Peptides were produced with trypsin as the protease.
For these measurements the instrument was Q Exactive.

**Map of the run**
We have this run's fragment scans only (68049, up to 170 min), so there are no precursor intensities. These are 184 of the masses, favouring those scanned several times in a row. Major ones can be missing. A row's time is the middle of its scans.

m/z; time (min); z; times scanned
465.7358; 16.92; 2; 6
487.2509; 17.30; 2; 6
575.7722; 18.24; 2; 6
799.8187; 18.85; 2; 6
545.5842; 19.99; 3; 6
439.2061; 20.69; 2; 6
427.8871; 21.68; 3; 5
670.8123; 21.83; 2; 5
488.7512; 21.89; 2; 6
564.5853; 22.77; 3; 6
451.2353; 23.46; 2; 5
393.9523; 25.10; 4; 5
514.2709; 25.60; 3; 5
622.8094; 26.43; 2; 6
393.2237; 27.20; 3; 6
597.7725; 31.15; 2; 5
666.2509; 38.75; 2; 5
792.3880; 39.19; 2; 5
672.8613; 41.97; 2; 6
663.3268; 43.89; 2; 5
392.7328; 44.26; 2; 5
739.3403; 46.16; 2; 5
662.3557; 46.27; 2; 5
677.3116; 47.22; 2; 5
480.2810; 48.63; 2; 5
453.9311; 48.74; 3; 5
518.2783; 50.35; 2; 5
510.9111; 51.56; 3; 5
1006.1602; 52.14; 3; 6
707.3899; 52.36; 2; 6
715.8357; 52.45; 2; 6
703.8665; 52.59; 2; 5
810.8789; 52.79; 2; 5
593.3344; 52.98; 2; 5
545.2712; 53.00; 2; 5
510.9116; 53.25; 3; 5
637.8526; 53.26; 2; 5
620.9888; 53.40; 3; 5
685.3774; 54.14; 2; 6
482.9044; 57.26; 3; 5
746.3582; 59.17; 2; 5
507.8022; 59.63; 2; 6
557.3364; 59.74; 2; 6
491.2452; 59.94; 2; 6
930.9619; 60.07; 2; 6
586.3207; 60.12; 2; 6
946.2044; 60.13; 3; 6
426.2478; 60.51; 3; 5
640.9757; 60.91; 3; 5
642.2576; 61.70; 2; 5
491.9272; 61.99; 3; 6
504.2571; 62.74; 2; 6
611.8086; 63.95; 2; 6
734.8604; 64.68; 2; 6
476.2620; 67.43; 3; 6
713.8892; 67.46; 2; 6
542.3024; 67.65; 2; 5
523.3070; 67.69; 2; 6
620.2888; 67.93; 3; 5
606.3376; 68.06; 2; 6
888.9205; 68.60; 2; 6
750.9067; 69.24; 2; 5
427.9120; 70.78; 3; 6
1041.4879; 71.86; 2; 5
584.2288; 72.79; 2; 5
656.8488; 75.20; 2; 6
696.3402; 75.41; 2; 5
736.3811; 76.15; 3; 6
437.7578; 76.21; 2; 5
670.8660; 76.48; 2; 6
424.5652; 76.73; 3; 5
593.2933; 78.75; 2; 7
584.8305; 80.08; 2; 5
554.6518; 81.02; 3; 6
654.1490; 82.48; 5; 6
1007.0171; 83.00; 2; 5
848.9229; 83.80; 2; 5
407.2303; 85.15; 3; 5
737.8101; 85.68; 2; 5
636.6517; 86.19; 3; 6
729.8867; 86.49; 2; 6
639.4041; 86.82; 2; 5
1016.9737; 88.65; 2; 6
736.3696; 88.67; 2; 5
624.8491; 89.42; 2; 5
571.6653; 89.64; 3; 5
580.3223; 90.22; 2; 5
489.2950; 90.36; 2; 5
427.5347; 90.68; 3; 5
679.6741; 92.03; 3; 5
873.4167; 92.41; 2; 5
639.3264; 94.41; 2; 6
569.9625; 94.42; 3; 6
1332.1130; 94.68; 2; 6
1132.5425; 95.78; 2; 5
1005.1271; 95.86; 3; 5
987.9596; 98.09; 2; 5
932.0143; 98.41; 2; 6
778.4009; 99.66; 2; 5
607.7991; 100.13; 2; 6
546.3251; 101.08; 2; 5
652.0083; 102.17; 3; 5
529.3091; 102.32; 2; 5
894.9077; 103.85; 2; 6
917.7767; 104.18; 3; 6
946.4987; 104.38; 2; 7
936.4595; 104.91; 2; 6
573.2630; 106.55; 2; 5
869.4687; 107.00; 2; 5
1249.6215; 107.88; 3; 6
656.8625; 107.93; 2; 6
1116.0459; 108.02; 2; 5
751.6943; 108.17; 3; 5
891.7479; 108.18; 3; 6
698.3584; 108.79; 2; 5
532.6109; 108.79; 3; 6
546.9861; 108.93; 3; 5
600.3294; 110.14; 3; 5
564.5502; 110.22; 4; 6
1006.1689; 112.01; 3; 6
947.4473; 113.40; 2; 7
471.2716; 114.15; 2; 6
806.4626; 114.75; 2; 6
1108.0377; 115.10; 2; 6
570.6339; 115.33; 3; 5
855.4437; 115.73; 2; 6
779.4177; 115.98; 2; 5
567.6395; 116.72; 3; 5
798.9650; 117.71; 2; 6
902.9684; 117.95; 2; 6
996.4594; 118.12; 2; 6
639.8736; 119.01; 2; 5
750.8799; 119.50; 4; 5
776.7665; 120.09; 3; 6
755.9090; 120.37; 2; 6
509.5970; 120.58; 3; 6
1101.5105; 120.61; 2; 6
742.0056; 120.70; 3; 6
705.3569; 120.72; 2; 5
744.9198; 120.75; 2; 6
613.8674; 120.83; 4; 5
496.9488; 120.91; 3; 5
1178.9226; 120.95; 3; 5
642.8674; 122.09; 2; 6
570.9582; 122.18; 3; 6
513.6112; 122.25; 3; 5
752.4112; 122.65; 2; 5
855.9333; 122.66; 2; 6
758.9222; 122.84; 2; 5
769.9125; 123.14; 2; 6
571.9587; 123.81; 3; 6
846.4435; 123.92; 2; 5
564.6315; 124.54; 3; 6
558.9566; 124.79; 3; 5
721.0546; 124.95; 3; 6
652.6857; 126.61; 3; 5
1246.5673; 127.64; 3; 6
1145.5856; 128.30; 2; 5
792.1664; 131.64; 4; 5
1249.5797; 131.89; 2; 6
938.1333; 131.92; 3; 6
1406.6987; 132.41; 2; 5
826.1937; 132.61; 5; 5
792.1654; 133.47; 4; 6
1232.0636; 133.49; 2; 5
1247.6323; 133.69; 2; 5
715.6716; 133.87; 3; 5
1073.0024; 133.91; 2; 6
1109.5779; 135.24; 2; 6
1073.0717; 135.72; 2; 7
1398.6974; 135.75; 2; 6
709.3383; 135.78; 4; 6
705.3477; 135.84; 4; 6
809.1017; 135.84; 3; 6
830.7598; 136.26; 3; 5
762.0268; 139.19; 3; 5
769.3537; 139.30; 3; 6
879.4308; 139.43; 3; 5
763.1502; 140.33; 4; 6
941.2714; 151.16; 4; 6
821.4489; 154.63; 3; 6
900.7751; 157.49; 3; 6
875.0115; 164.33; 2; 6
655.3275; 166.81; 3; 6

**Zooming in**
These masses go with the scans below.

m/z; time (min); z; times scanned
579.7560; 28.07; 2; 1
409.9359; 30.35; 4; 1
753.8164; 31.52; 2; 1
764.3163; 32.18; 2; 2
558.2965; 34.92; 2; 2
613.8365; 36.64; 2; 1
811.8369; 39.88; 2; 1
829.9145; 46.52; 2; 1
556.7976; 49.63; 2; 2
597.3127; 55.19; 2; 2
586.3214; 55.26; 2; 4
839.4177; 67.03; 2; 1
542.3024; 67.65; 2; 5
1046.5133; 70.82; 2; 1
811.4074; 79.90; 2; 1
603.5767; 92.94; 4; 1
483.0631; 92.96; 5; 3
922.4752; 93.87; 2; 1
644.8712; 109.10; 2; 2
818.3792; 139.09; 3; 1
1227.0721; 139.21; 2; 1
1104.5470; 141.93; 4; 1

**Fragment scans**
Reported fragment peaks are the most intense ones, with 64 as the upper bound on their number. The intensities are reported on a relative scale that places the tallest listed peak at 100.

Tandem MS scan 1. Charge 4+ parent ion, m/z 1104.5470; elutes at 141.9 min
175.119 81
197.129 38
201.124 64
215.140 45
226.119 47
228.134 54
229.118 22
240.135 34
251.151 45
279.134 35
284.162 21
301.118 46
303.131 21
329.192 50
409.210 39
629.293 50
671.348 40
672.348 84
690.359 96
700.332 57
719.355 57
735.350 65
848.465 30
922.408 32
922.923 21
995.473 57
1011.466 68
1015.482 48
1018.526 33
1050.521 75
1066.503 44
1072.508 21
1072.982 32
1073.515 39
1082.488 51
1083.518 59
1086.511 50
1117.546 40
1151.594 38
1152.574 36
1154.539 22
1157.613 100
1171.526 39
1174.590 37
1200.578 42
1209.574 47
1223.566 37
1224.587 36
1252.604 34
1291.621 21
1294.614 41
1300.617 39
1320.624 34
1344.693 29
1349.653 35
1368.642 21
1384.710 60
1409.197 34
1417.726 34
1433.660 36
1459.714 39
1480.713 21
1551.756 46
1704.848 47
Assignments: nothing assigned
Peptide: unknown

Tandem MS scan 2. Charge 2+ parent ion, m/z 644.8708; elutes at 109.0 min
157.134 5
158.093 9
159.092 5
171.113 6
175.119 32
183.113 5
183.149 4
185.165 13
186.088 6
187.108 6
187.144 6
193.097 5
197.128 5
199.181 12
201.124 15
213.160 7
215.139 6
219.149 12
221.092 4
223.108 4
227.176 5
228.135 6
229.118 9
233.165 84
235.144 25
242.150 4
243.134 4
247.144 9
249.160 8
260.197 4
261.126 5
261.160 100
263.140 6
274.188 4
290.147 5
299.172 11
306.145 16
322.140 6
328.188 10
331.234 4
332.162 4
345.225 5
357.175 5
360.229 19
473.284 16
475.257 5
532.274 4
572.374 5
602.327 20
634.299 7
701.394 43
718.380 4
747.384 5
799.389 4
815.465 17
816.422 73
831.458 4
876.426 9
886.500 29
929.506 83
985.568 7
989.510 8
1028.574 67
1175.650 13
Assignments:
| m/z | ion |
|---|---|
| 158.093 | y1-17 |
| 171.113 | internal AV |
| 175.119 | y1 |
| 185.165 | internal VL-28 |
| 201.124 | internal LD-28 |
| 213.160 | internal VL |
| 219.149 | internal FV-28 |
| 229.118 | internal LD |
| 233.165 | a2 |
| 247.144 | internal FV |
| 261.160 | b2 |
| 274.188 | y2 |
| 299.172 | internal QAV |
| 328.188 | internal VLD |
| 345.225 | y3 |
| 357.175 | internal VEQ |
| 360.229 | b3 |
| 473.284 | y4 |
| 475.257 | internal FVLD |
| 602.327 | y5 |
| 701.394 | y6 |
| 799.389 | y7-17 |
| 816.422 | y7 |
| 929.506 | y8 |
| 1028.574 | y9 |
| 1175.650 | y10 |
Peptide: IFVLDVEQAVR (very high)
Another precursor seems to contribute: AAYVAGADLQALK [z=2] - y2 260.197, b3 306.145, y3 331.234, y5 572.374, y8 815.465, y9 886.500, y10 985.568

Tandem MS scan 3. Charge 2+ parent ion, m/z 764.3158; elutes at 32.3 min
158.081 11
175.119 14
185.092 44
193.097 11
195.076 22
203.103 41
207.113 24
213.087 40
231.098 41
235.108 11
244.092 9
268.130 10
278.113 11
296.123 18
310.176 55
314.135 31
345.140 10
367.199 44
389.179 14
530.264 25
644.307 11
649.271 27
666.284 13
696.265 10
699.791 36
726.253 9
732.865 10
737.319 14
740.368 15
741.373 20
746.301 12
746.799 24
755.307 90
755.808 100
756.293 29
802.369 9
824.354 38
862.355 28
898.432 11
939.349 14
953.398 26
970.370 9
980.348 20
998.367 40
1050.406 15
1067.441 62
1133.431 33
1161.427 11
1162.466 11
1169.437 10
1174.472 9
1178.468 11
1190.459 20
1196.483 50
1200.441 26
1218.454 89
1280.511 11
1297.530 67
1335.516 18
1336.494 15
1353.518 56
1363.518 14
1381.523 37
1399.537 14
Assignments: nothing assigned
Peptide: not identified

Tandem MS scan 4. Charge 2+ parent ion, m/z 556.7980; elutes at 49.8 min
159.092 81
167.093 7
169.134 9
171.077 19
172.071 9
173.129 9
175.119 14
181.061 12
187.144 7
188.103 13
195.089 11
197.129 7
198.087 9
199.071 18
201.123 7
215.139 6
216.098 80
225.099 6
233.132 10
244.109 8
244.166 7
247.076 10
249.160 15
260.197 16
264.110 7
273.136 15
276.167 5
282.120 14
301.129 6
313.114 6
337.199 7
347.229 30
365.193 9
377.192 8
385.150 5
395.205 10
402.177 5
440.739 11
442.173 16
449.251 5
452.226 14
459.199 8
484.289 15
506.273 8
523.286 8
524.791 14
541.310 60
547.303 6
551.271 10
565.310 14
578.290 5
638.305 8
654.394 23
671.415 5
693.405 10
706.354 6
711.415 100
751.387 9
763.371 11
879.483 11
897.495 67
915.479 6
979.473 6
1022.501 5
Assignments:
| m/z | ion |
|---|---|
| 159.092 | W immonium |
| 167.093 | internal GH-28 |
| 173.129 | internal SL-28 |
| 188.103 | a2 |
| 195.089 | internal GH |
| 198.087 | b2-18 |
| 199.071 | b2-17 |
| 201.123 | internal SL |
| 216.098 | b2 |
| 225.099 | internal HS |
| 244.109 | internal WG |
| 260.197 | y2 |
| 264.110 | internal GHS-18 |
| 273.136 | internal NW-28 |
| 282.120 | internal GHS |
| 301.129 | internal NW |
| 347.229 | y3 |
| 365.193 | internal GIGH |
| 385.150 | b3-17 |
| 395.205 | internal IGHS |
| 402.177 | b3 |
| 440.739 | y8-17^2 |
| 442.173 | b4-17 |
| 449.251 | y8^2 |
| 459.199 | b4 |
| 484.289 | y4 |
| 506.273 | y9^2 |
| 541.310 | y5 |
| 654.394 | y6 |
| 693.405 | y7-18 |
| 711.415 | y7 |
| 879.483 | y8-18 |
| 897.495 | y8 |
Peptide: TNWGIGHSLK (very high)

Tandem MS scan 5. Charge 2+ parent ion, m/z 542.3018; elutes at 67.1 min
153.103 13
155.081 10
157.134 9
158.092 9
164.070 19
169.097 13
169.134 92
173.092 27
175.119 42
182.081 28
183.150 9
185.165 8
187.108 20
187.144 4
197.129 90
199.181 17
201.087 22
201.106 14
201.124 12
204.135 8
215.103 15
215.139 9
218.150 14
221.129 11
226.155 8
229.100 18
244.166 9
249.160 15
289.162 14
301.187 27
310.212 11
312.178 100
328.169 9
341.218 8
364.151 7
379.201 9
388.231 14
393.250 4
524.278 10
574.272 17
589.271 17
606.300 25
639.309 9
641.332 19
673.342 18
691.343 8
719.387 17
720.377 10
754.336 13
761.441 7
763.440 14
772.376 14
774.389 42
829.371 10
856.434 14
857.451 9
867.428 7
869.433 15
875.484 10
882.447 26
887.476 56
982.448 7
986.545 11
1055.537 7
Assignments:
| m/z | ion |
|---|---|
| 158.092 | y1-17 |
| 169.134 | a2 |
| 175.119 | y1 |
| 187.144 | internal IT-28 |
| 197.129 | b2 |
| 201.124 | internal TV |
| 215.139 | internal IT |
| 310.212 | b3 |
| 312.178 | y2 |
| 328.169 | y5-18^2 |
| 393.250 | b4-18 |
| 574.272 | y4 |
| 673.342 | y5 |
| 774.389 | y6 |
| 887.476 | y7 |
| 986.545 | y8 |
Peptide: PVITVFDHR (very high)

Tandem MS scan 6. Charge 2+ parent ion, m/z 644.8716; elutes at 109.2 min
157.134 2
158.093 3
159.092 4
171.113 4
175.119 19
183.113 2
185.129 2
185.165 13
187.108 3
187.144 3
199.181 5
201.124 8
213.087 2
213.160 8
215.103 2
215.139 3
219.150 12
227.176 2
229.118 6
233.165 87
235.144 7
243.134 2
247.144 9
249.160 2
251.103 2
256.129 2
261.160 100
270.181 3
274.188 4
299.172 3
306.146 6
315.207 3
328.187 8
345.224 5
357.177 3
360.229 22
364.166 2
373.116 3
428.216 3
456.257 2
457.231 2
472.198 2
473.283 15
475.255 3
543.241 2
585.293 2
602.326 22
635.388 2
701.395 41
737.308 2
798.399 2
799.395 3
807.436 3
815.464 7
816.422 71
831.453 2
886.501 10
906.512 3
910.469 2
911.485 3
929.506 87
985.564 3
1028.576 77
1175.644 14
The same precursor as scan 2 and at about the same time. Shared peaks include scan 2's y3, y4, y5, y6, y7, y8, y9 and y10.
Assignments:
| m/z | ion |
|---|---|
| 158.093 | y1-17 |
| 171.113 | internal AV |
| 175.119 | y1 |
| 185.165 | internal VL-28 |
| 187.108 | internal DV-28 |
| 201.124 | internal LD-28 |
| 213.160 | internal VL |
| 215.103 | internal DV |
| 219.150 | internal FV-28 |
| 229.118 | internal LD |
| 233.165 | a2 |
| 247.144 | internal FV |
| 261.160 | b2 |
| 274.188 | y2 |
| 299.172 | internal QAV |
| 328.187 | internal VLD |
| 345.224 | y3 |
| 357.177 | internal VEQ |
| 360.229 | b3 |
| 428.216 | internal VEQA |
| 456.257 | y4-17 |
| 457.231 | internal LDVE |
| 473.283 | y4 |
| 475.255 | internal FVLD |
| 602.326 | y5 |
| 701.395 | y6 |
| 799.395 | y7-17 |
| 816.422 | y7 |
| 929.506 | y8 |
| 1028.576 | y9 |
| 1175.644 | y10 |
Peptide: IFVLDVEQAVR (very high)
Another precursor seems to contribute: AAYVAGADLQALK [z=2] - b3 306.146, y8 815.464, y9 886.501, y10 985.564

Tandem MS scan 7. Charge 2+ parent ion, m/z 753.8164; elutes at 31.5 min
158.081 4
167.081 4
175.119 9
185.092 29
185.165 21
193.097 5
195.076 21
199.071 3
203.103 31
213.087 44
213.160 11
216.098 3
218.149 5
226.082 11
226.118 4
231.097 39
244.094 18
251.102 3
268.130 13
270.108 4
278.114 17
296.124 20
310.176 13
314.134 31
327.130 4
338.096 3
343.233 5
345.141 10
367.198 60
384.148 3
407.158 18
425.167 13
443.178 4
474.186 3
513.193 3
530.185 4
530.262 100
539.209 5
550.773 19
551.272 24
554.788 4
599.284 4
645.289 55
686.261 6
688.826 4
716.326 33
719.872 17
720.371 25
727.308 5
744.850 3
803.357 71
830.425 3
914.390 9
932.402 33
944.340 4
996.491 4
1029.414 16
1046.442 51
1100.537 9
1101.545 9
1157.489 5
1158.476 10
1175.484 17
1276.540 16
Assignments:
| m/z | ion |
|---|---|
| 203.103 | a2 |
| 213.087 | b2-18 |
| 216.098 | internal EN-28 |
| 226.082 | internal EN-18 |
| 231.097 | b2 |
| 244.094 | internal EN |
| 310.176 | y2 |
| 314.134 | b3-18 |
| 327.130 | internal TEN-18 |
| 345.141 | internal TEN |
| 367.198 | y3 |
| 407.158 | internal AN(deam)YG |
| 443.178 | b4-18 |
| 474.186 | internal TENE |
| 530.262 | y4 |
| 645.289 | y5 |
| 686.261 | b6-18 |
| 716.326 | y6 |
| 803.357 | y7 |
| 914.390 | y8-18 |
| 932.402 | y8 |
| 1029.414 | y9-17 |
| 1046.442 | y9 |
| 1175.484 | y10 |
| 1276.540 | y11 |
Peptide: ETTENESAN(deam)YGYK (very high)

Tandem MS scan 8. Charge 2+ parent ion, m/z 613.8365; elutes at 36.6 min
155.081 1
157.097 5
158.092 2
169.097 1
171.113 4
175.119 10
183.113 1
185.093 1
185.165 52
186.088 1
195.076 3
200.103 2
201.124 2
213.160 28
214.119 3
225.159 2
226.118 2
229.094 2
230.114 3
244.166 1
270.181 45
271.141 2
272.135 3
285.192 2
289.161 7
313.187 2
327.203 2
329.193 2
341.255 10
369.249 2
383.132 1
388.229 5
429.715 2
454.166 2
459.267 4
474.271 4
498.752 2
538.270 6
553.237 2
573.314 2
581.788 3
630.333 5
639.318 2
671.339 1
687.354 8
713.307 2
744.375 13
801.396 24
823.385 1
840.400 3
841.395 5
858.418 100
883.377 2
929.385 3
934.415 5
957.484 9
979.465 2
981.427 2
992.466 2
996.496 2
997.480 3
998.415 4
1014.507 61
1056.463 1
Assignments:
| m/z | ion |
|---|---|
| 157.097 | internal GV |
| 158.092 | y1-17 |
| 171.113 | internal IG |
| 175.119 | y1 |
| 185.165 | a2 |
| 186.088 | internal NA |
| 213.160 | b2 |
| 214.119 | internal VN |
| 229.094 | internal GGN |
| 270.181 | b3 |
| 271.141 | internal GVGG |
| 272.135 | y2-17 |
| 289.161 | y2 |
| 327.203 | internal IGVG |
| 341.255 | a4 |
| 369.249 | b4 |
| 388.229 | y3 |
| 429.715 | y10^2 |
| 459.267 | y4 |
| 573.314 | y5 |
| 630.333 | y6 |
| 687.354 | y7 |
| 744.375 | y8 |
| 801.396 | y9 |
| 841.395 | y10-17 |
| 858.418 | y10 |
| 957.484 | y11 |
| 997.480 | y12-17 |
| 1014.507 | y12 |
Peptide: VIGVGGGGGNAVNR (very high)

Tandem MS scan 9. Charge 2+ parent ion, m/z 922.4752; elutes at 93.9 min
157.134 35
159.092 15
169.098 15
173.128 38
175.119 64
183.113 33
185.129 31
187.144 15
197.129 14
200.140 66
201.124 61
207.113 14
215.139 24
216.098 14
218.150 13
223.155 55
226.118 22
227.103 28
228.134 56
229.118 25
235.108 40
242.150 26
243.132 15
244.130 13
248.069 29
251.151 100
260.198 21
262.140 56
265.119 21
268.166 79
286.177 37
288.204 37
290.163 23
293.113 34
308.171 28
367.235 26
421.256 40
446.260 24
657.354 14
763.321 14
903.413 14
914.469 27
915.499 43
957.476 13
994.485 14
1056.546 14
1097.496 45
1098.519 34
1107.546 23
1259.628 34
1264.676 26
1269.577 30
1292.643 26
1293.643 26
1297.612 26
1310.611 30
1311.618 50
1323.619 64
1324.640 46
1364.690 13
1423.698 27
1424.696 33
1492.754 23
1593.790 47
Assignments:
| m/z | ion |
|---|---|
| 223.155 | a2 |
| 244.130 | y2-18 |
| 251.151 | b2 |
| 262.140 | y2 |
| 290.163 | b3-18 |
| 308.171 | b3 |
| 421.256 | b4 |
| 446.260 | y4 |
| 994.485 | b9 |
| 1107.546 | b10 |
| 1310.611 | y11 |
| 1423.698 | y12 |
| 1424.696 | y12 isotope |
| 1593.790 | y14 |
Peptide: HLGIIGEC(cam)NIQYALDK (very high)

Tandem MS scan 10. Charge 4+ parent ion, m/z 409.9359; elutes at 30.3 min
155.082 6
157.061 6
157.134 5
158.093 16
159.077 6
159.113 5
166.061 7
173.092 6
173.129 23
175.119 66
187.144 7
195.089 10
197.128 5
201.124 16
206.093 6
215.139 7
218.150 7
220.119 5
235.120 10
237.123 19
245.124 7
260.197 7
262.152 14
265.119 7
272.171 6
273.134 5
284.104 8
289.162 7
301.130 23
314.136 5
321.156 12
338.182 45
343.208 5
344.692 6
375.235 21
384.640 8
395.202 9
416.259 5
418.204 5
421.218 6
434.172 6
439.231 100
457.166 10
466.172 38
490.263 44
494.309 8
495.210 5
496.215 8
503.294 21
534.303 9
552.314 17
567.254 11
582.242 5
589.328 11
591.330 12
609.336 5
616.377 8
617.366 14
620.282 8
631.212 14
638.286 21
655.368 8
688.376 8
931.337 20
Assignments:
| m/z | ion |
|---|---|
| 155.082 | internal PG |
| 158.093 | y1-17 |
| 175.119 | y1 |
| 187.144 | internal LT-28 |
| 195.089 | internal HG |
| 197.128 | internal LT-18 |
| 215.139 | internal LT |
| 220.119 | y3^2 |
| 237.123 | internal TY-28 |
| 265.119 | internal TY |
| 273.134 | a2 |
| 301.130 | b2 |
| 321.156 | y2-17 |
| 338.182 | y2 |
| 344.692 | y6-18^2 |
| 421.218 | y3-18 |
| 439.231 | y3 |
| 457.166 | b8-18^2 |
| 466.172 | b8^2 |
| 495.210 | b4 |
| 534.303 | y4-18 |
| 552.314 | y4 |
| 582.242 | b5 |
| 591.330 | y5-18 |
| 609.336 | y5 |
| 688.376 | y6-18 |
| 931.337 | b8 |
Peptide: YHGHSM(ox)SDPGLTYR (very high)

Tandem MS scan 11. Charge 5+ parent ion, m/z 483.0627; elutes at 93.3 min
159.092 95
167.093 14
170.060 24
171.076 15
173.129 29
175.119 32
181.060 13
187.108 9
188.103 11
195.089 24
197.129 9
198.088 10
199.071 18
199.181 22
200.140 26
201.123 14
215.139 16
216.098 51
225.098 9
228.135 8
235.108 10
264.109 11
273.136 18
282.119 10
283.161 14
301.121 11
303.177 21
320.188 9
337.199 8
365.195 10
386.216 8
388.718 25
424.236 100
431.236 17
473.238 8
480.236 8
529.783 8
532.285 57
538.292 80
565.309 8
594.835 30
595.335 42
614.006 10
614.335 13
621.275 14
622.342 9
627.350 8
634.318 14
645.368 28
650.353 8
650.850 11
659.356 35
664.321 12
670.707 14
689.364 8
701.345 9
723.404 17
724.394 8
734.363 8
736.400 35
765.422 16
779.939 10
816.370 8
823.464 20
Assignments:
| m/z | ion |
|---|---|
| 159.092 | W immonium |
| 167.093 | internal GH-28 |
| 173.129 | internal SL-28 |
| 175.119 | y1 |
| 188.103 | a2 |
| 195.089 | internal GH |
| 198.088 | b2-18 |
| 199.071 | b2-17 |
| 201.123 | internal SL |
| 216.098 | b2 |
| 225.098 | internal HS |
| 228.135 | internal GIG |
| 264.109 | internal GHS-18 |
| 282.119 | internal GHS |
| 283.161 | y8^3 |
| 320.188 | y6^2 |
| 365.195 | internal GIGH |
| 386.216 | y4 |
| 388.718 | y7^2 |
| 424.236 | y8^2 |
| 473.238 | y9-17^2 |
| 480.236 | internal DAHR |
| 529.783 | y10-17^2 |
| 538.292 | y10^2 |
| 594.835 | y11^2 |
| 595.335 | y11^2 isotope |
| 614.006 | y17^3 |
| 614.335 | y17^3 isotope |
| 622.342 | y6-17 |
| 650.353 | y12-18^2 |
| 650.850 | y12-18^2 isotope |
| 659.356 | y12^2 |
| 670.707 | y19^3 |
| 723.404 | y13^2 |
| 779.939 | y14^2 |
| 823.464 | y15^2 |
Peptide: TNWGIGHSLKEILDAHRPPGGR (very high)

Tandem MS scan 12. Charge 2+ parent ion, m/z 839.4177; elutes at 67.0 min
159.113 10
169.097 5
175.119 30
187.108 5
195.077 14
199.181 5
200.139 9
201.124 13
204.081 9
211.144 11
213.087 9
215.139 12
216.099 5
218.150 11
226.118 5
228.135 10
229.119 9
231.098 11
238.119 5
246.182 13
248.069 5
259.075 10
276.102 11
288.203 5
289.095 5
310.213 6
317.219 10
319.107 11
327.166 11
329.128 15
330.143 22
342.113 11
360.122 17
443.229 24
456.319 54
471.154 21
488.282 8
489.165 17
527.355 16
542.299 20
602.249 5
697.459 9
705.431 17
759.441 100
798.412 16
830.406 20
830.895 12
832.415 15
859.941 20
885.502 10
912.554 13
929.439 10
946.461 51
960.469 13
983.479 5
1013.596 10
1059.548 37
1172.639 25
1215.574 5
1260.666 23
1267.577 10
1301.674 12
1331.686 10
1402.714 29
Assignments:
| m/z | ion |
|---|---|
| 159.113 | a2 |
| 169.097 | b2-18 |
| 187.108 | b2 |
| 246.182 | y2 |
| 310.213 | internal PLV |
| 319.107 | internal SC(cam)A |
| 329.128 | b3-18 |
| 456.319 | y4 |
| 527.355 | y5 |
| 697.459 | y7 |
| 830.406 | precursor-18^2 |
| 830.895 | precursor-17^2 |
| 912.554 | y9 |
| 1013.596 | y10 |
| 1260.666 | y12 |
| 1331.686 | y13 |
Peptide: VSC(cam)ASC(cam)TTNGLAPLVK (very high)

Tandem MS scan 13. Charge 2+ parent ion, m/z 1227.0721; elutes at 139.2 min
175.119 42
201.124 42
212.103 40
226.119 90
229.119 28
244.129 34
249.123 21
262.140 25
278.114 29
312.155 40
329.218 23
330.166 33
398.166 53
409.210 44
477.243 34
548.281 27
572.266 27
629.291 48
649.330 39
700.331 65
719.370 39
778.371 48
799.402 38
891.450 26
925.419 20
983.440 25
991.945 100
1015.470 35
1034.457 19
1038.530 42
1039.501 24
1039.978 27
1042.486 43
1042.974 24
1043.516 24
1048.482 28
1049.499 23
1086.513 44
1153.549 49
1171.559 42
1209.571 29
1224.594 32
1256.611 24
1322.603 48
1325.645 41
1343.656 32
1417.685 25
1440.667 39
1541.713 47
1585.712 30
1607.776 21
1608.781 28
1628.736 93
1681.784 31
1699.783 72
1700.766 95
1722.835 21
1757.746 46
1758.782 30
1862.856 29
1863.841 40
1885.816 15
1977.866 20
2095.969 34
Assignments: nothing assigned
Peptide: not identified

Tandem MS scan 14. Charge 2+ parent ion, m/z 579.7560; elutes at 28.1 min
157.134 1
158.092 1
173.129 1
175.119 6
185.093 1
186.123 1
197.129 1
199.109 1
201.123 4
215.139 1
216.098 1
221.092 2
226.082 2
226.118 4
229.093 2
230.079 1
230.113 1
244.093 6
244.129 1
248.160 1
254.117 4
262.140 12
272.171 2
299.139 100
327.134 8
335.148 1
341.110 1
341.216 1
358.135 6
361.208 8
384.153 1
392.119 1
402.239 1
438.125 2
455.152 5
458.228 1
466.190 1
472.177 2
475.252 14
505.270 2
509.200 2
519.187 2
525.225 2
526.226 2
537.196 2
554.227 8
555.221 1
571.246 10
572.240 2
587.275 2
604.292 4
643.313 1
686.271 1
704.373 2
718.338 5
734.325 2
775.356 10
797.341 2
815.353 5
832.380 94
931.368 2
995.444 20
Assignments:
| m/z | ion |
|---|---|
| 216.098 | internal NE-28 |
| 221.092 | internal YG |
| 226.082 | internal NE-18 |
| 229.093 | internal GGN |
| 244.093 | internal NE |
| 244.129 | y2-18 |
| 262.140 | y2 |
| 299.139 | a2 |
| 327.134 | b2 |
| 358.135 | internal NEN |
| 361.208 | y3 |
| 384.153 | b3 |
| 458.228 | y4-17 |
| 475.252 | y4 |
| 555.221 | b5 |
| 571.246 | precursor-17^2 |
| 587.275 | y5-17 |
| 604.292 | y5 |
| 718.338 | y6 |
| 775.356 | y7 |
| 815.353 | y8-17 |
| 832.380 | y8 |
| 995.444 | y9 |
Peptide: YYGGNENVDK (very high)

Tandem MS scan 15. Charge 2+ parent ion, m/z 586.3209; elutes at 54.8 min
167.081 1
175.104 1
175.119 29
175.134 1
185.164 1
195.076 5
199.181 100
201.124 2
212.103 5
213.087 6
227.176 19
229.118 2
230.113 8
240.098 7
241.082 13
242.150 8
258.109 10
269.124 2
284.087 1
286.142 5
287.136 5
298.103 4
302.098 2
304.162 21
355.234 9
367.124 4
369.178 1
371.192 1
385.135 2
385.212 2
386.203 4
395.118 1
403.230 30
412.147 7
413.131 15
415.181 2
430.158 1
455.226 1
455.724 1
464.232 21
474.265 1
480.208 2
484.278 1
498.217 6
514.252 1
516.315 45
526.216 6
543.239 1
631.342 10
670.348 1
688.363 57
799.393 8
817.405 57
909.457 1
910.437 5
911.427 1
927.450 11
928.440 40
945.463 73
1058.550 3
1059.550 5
Assignments:
| m/z | ion |
|---|---|
| 175.119 | y1 |
| 199.181 | a2 |
| 201.124 | internal DI-28 |
| 227.176 | b2 |
| 229.118 | internal DI |
| 230.113 | internal QE-28 |
| 240.098 | internal QE-18 |
| 242.150 | internal IQ |
| 258.109 | internal QE |
| 284.087 | internal EGD-18 |
| 286.142 | internal GDI |
| 287.136 | y2-17 |
| 302.098 | internal EGD |
| 304.162 | y2 |
| 355.234 | b3 |
| 371.192 | internal IQE |
| 386.203 | y3-17 |
| 403.230 | y3 |
| 415.181 | internal EGDI |
| 430.158 | internal QEGD |
| 464.232 | y8-18^2 |
| 484.278 | b4 |
| 516.315 | y4 |
| 631.342 | y5 |
| 670.348 | y6-18 |
| 688.363 | y6 |
| 799.393 | y7-18 |
| 817.405 | y7 |
| 927.450 | y8-18 |
| 928.440 | y8-17 |
| 945.463 | y8 |
| 1058.550 | y9 |
Peptide: LIQEGDIVER (very high)

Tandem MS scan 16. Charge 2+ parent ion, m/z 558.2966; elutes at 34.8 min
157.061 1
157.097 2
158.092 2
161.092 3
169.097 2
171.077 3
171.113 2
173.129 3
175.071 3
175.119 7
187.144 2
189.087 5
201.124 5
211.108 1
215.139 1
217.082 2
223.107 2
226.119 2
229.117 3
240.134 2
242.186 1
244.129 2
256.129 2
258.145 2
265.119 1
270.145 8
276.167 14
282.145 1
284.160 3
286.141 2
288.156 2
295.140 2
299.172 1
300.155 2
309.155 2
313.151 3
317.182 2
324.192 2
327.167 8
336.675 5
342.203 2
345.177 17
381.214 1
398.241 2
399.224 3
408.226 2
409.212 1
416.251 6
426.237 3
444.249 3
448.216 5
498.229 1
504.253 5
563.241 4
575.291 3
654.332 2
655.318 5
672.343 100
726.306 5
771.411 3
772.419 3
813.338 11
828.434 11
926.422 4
Assignments:
| m/z | ion |
|---|---|
| 157.061 | b2-18 |
| 157.097 | internal GV |
| 158.092 | y1-17 |
| 169.097 | internal PA |
| 171.113 | internal LG |
| 173.129 | internal SL-28 |
| 175.071 | b2 |
| 175.119 | y1 |
| 201.124 | internal SL |
| 240.134 | internal SLG-18 |
| 256.129 | internal PAS |
| 258.145 | internal SLG |
| 270.145 | b3-18 |
| 288.156 | b3 |
| 313.151 | internal PASG |
| 317.182 | a4 |
| 327.167 | b4-18 |
| 336.675 | y7^2 |
| 345.177 | b4 |
| 416.251 | a5 |
| 426.237 | b5-18 |
| 444.249 | b5 |
| 498.229 | internal PASGNA |
| 504.253 | y5 |
| 575.291 | y6 |
| 654.332 | y7-18 |
| 655.318 | y7-17 |
| 672.343 | y7 |
| 771.411 | y8 |
| 828.434 | y9 |
Peptide: SSLGVPASGNAR (very high)

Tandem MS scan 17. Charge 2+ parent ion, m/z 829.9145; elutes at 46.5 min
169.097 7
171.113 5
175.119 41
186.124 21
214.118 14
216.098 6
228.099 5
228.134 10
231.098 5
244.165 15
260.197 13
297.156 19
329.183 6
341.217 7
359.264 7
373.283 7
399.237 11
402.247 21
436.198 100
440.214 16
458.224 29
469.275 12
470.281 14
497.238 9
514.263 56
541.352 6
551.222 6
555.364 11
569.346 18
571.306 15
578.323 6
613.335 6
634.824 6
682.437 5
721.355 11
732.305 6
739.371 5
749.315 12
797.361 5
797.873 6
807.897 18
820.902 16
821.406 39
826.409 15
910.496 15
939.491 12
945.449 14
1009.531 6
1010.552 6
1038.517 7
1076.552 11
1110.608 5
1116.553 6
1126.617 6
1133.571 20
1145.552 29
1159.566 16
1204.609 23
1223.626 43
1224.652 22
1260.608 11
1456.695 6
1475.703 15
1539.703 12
Assignments:
| m/z | ion |
|---|---|
| 175.119 | y1 |
| 399.237 | b3 |
| 436.198 | y3 |
| 497.238 | b4-17 |
| 514.263 | b4 |
| 551.222 | y4 |
| 613.335 | b5 |
| 732.305 | y6-17 |
| 749.315 | y6 |
| 820.902 | precursor-18^2 |
| 821.406 | precursor-17^2 |
| 910.496 | b8 |
| 945.449 | y8 |
| 1145.552 | y10 |
| 1223.626 | b11 |
| 1260.608 | y11 |
Peptide: RIEDVTPVPTDC(cam)TR (very high)

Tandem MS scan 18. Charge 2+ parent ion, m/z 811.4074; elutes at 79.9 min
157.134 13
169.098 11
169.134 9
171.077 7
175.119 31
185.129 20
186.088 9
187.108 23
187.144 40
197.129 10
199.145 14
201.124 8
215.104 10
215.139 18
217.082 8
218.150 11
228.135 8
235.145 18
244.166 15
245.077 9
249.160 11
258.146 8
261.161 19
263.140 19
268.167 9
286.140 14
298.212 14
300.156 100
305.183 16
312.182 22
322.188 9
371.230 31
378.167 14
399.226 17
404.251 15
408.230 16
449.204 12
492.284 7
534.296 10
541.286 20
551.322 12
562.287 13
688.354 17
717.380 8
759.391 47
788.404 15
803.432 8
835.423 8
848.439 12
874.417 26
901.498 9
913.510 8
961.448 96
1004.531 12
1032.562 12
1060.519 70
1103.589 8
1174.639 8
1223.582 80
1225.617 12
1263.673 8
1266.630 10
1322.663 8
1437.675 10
Assignments:
| m/z | ion |
|---|---|
| 157.134 | a2 |
| 169.098 | internal VS-18 |
| 175.119 | y1 |
| 185.129 | b2 |
| 187.108 | internal VS |
| 215.104 | internal DV |
| 235.145 | internal VY-28 |
| 263.140 | internal VY |
| 286.140 | internal ADV |
| 300.156 | b3 |
| 312.182 | y2 |
| 371.230 | a4 |
| 378.167 | internal DVY |
| 399.226 | b4 |
| 449.204 | internal ADVY |
| 534.296 | a5 |
| 541.286 | y5 |
| 562.287 | b5 |
| 688.354 | y6 |
| 759.391 | y7 |
| 874.417 | y8 |
| 961.448 | y9 |
| 1060.519 | y10 |
| 1223.582 | y11 |
| 1322.663 | y12 |
| 1437.675 | y13 |
Peptide: LADVYVSDAFGTAHR (very high)

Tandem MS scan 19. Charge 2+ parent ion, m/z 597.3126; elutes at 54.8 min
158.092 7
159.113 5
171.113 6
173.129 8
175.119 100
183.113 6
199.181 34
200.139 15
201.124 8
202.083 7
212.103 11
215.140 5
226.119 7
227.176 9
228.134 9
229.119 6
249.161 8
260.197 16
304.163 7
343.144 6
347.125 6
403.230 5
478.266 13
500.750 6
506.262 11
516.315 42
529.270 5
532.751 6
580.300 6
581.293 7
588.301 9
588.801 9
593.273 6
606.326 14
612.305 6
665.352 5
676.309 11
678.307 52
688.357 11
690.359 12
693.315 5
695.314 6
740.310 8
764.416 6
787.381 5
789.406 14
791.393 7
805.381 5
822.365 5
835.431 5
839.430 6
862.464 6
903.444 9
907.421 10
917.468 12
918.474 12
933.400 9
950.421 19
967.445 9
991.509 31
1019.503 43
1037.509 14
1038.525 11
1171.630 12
Relative to scan 15, the neutral mass is about 21.98 Da heavier. The peaks in common include that scan's b2, y1, y2, y3, y4 and y6. Shifted by that mass: scan 15's b4 to 506.262, y8 to 967.445.
Assignments:
| m/z | ion |
|---|---|
| 158.092 | y1-17 |
| 175.119 | y1 |
| 199.181 | a2 |
| 201.124 | internal DI-28 |
| 227.176 | b2 |
| 229.119 | internal DI |
| 304.163 | y2 |
| 403.230 | y3 |
| 478.266 | a4 |
| 506.262 | b4 |
| 516.315 | y4 |
| 588.301 | precursor-18^2 |
| 588.801 | precursor-17^2 |
| 678.307 | b6 |
| 688.357 | y6 |
| 791.393 | b7 |
| 822.365 | y7-17 |
| 950.421 | y8-17 |
| 967.445 | y8 |
| 991.509 | a9 |
| 1019.503 | b9 |
Peptide: LIQEGDIVER + a sodium ion in place of a proton (+21.982 Da) (site open) (high)

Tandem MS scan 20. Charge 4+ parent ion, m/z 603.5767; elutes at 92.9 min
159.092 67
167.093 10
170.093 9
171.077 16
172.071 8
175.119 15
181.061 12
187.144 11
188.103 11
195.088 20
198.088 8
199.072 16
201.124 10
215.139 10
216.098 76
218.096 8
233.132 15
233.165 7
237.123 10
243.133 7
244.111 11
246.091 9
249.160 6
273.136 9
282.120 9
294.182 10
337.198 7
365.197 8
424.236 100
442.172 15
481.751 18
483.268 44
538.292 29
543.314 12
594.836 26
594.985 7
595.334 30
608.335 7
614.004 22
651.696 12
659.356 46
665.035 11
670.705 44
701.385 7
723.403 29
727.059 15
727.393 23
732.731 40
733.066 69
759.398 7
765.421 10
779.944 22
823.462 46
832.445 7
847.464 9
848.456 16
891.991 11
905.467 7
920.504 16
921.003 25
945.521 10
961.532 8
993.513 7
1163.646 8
The same neutral mass as scan 11, at another charge and at about the same time. Shared peaks include scan 11's y10^2, y11^2, y12^2, y13^2, y14^2, y15^2, y17^3 and y19^3.
Assignments:
| m/z | ion |
|---|---|
| 159.092 | W immonium |
| 167.093 | internal GH-28 |
| 175.119 | y1 |
| 188.103 | a2 |
| 195.088 | internal GH |
| 198.088 | b2-18 |
| 199.072 | b2-17 |
| 201.124 | internal SL |
| 215.139 | internal EI-28 |
| 216.098 | b2 |
| 243.133 | internal EI |
| 282.120 | internal GHS |
| 424.236 | y8^2 |
| 442.172 | b4-17 |
| 481.751 | y9^2 |
| 483.268 | y5 |
| 538.292 | y10^2 |
| 594.836 | y11^2 |
| 595.334 | y11^2 isotope |
| 614.004 | y17^3 |
| 651.696 | y18^3 |
| 659.356 | y12^2 |
| 670.705 | y19^3 |
| 723.403 | y13^2 |
| 732.731 | y20^3 |
| 733.066 | y20^3 isotope |
| 759.398 | y7-17 |
| 779.944 | y14^2 |
| 823.462 | y15^2 |
| 847.464 | y8 |
| 891.991 | y16^2 |
| 920.504 | y17^2 |
| 921.003 | y17^2 isotope |
Peptide: TNWGIGHSLKEILDAHRPPGGR (very high)

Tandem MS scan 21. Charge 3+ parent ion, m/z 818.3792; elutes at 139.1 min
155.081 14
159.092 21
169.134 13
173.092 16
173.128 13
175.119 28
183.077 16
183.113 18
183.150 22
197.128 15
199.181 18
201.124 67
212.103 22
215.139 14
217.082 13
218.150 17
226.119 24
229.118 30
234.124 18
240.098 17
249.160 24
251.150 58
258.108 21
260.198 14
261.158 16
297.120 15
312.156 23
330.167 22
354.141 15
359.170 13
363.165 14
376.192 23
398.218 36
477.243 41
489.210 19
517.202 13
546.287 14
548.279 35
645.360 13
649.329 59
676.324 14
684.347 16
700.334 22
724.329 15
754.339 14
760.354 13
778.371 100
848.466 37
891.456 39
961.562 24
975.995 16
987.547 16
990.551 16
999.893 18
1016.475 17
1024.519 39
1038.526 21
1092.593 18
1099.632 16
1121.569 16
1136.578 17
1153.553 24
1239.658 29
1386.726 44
Assignments: nothing assigned
Peptide: no peptide assigned

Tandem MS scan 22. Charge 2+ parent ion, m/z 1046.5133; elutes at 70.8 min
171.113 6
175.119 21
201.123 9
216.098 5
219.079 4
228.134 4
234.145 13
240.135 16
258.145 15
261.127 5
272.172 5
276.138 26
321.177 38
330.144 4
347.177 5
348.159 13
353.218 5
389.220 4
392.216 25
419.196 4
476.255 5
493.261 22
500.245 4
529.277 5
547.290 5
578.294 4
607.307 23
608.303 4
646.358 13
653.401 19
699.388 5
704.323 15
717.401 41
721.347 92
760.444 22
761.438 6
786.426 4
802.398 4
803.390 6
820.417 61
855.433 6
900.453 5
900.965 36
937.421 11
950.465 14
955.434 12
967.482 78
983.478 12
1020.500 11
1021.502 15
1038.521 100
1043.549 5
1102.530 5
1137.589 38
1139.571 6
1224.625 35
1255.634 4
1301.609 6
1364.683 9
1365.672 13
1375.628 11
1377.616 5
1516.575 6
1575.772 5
Assignments:
| m/z | ion |
|---|---|
| 171.113 | b2 |
| 201.123 | internal SI |
| 216.098 | internal NT |
| 234.145 | y2 |
| 240.135 | b3-18 |
| 258.145 | b3 |
| 261.127 | internal IM(ox) |
| 276.138 | internal M(ox)K |
| 321.177 | y3 |
| 330.144 | internal NNT |
| 347.177 | internal M(ox)KA |
| 348.159 | internal SIM(ox) |
| 353.218 | b4-18 |
| 389.220 | internal IM(ox)K |
| 392.216 | y4 |
| 476.255 | internal SIM(ox)K |
| 493.261 | y5 |
| 607.307 | y6 |
| 646.358 | b6 |
| 653.401 | b7-64 |
| 699.388 | b7-18 |
| 704.323 | y7-17 |
| 717.401 | b7 |
| 721.347 | y7 |
| 802.398 | y8-18 |
| 803.390 | y8-17 |
| 820.417 | y8 |
| 937.421 | b9-18 |
| 950.465 | y9-17 |
| 955.434 | b9 |
| 967.482 | y9 |
| 1020.500 | y10-18 |
| 1021.502 | y10-17 |
| 1038.521 | y10 |
| 1137.589 | y11 |
| 1224.625 | y12 |
| 1375.628 | y13 |
Peptide: AVSIM(ox)KAC(triox)SVAFVNNTASSK (high)

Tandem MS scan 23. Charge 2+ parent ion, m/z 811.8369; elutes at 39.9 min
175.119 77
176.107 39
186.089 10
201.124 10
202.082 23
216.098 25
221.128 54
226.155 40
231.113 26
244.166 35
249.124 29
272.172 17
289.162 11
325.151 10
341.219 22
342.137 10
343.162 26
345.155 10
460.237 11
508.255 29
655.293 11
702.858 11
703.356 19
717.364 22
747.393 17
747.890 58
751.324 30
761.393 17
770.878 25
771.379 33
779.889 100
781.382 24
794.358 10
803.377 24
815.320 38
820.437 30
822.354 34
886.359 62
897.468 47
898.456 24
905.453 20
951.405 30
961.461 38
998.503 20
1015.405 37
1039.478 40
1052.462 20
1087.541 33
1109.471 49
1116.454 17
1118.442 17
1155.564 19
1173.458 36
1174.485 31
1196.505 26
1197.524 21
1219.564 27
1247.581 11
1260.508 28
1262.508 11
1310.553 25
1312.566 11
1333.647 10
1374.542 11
Assignments:
| m/z | ion |
|---|---|
| 175.119 | y1 |
| 221.128 | a2 |
| 231.113 | b2-18 |
| 249.124 | b2 |
| 345.155 | b3-18 |
| 508.255 | y4 |
| 655.293 | y5 |
| 751.324 | y6-64 |
| 815.320 | y6 |
| 886.359 | y7 |
| 951.405 | y8-64 |
| 1015.405 | y8 |
| 1109.471 | y10-64 |
| 1116.454 | y9 |
| 1173.458 | y10 |
| 1196.505 | y11-64 |
| 1260.508 | y11 |
| 1310.553 | y12-64 |
| 1374.542 | y12 |
Peptide: FTNSGTEAC(cam)M(ox)GM(diox)LR (high)

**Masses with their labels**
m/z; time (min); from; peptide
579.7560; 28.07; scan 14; YYGGNENVDK
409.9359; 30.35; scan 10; YHGHSM(ox)SDPGLTYR
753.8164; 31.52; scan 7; ETTENESAN(deam)YGYK
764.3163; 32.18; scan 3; unlabelled
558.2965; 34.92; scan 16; SSLGVPASGNAR
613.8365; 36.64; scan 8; VIGVGGGGGNAVNR
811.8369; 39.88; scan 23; FTNSGTEAC(cam)M(ox)GM(diox)LR
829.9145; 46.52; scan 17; RIEDVTPVPTDC(cam)TR
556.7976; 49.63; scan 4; TNWGIGHSLK
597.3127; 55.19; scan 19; LIQEGDIVER with a sodium ion in place of a proton (+21.982 Da); the site is not settled
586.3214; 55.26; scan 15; LIQEGDIVER
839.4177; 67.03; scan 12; VSC(cam)ASC(cam)TTNGLAPLVK
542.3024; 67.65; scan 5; PVITVFDHR
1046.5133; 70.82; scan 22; AVSIM(ox)KAC(triox)SVAFVNNTASSK
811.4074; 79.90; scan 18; LADVYVSDAFGTAHR
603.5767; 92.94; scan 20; TNWGIGHSLKEILDAHRPPGGR
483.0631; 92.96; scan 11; TNWGIGHSLKEILDAHRPPGGR
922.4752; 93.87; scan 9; HLGIIGEC(cam)NIQYALDK
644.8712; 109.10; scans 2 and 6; IFVLDVEQAVR
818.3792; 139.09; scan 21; unlabelled
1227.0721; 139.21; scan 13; unlabelled
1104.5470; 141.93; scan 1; unlabelled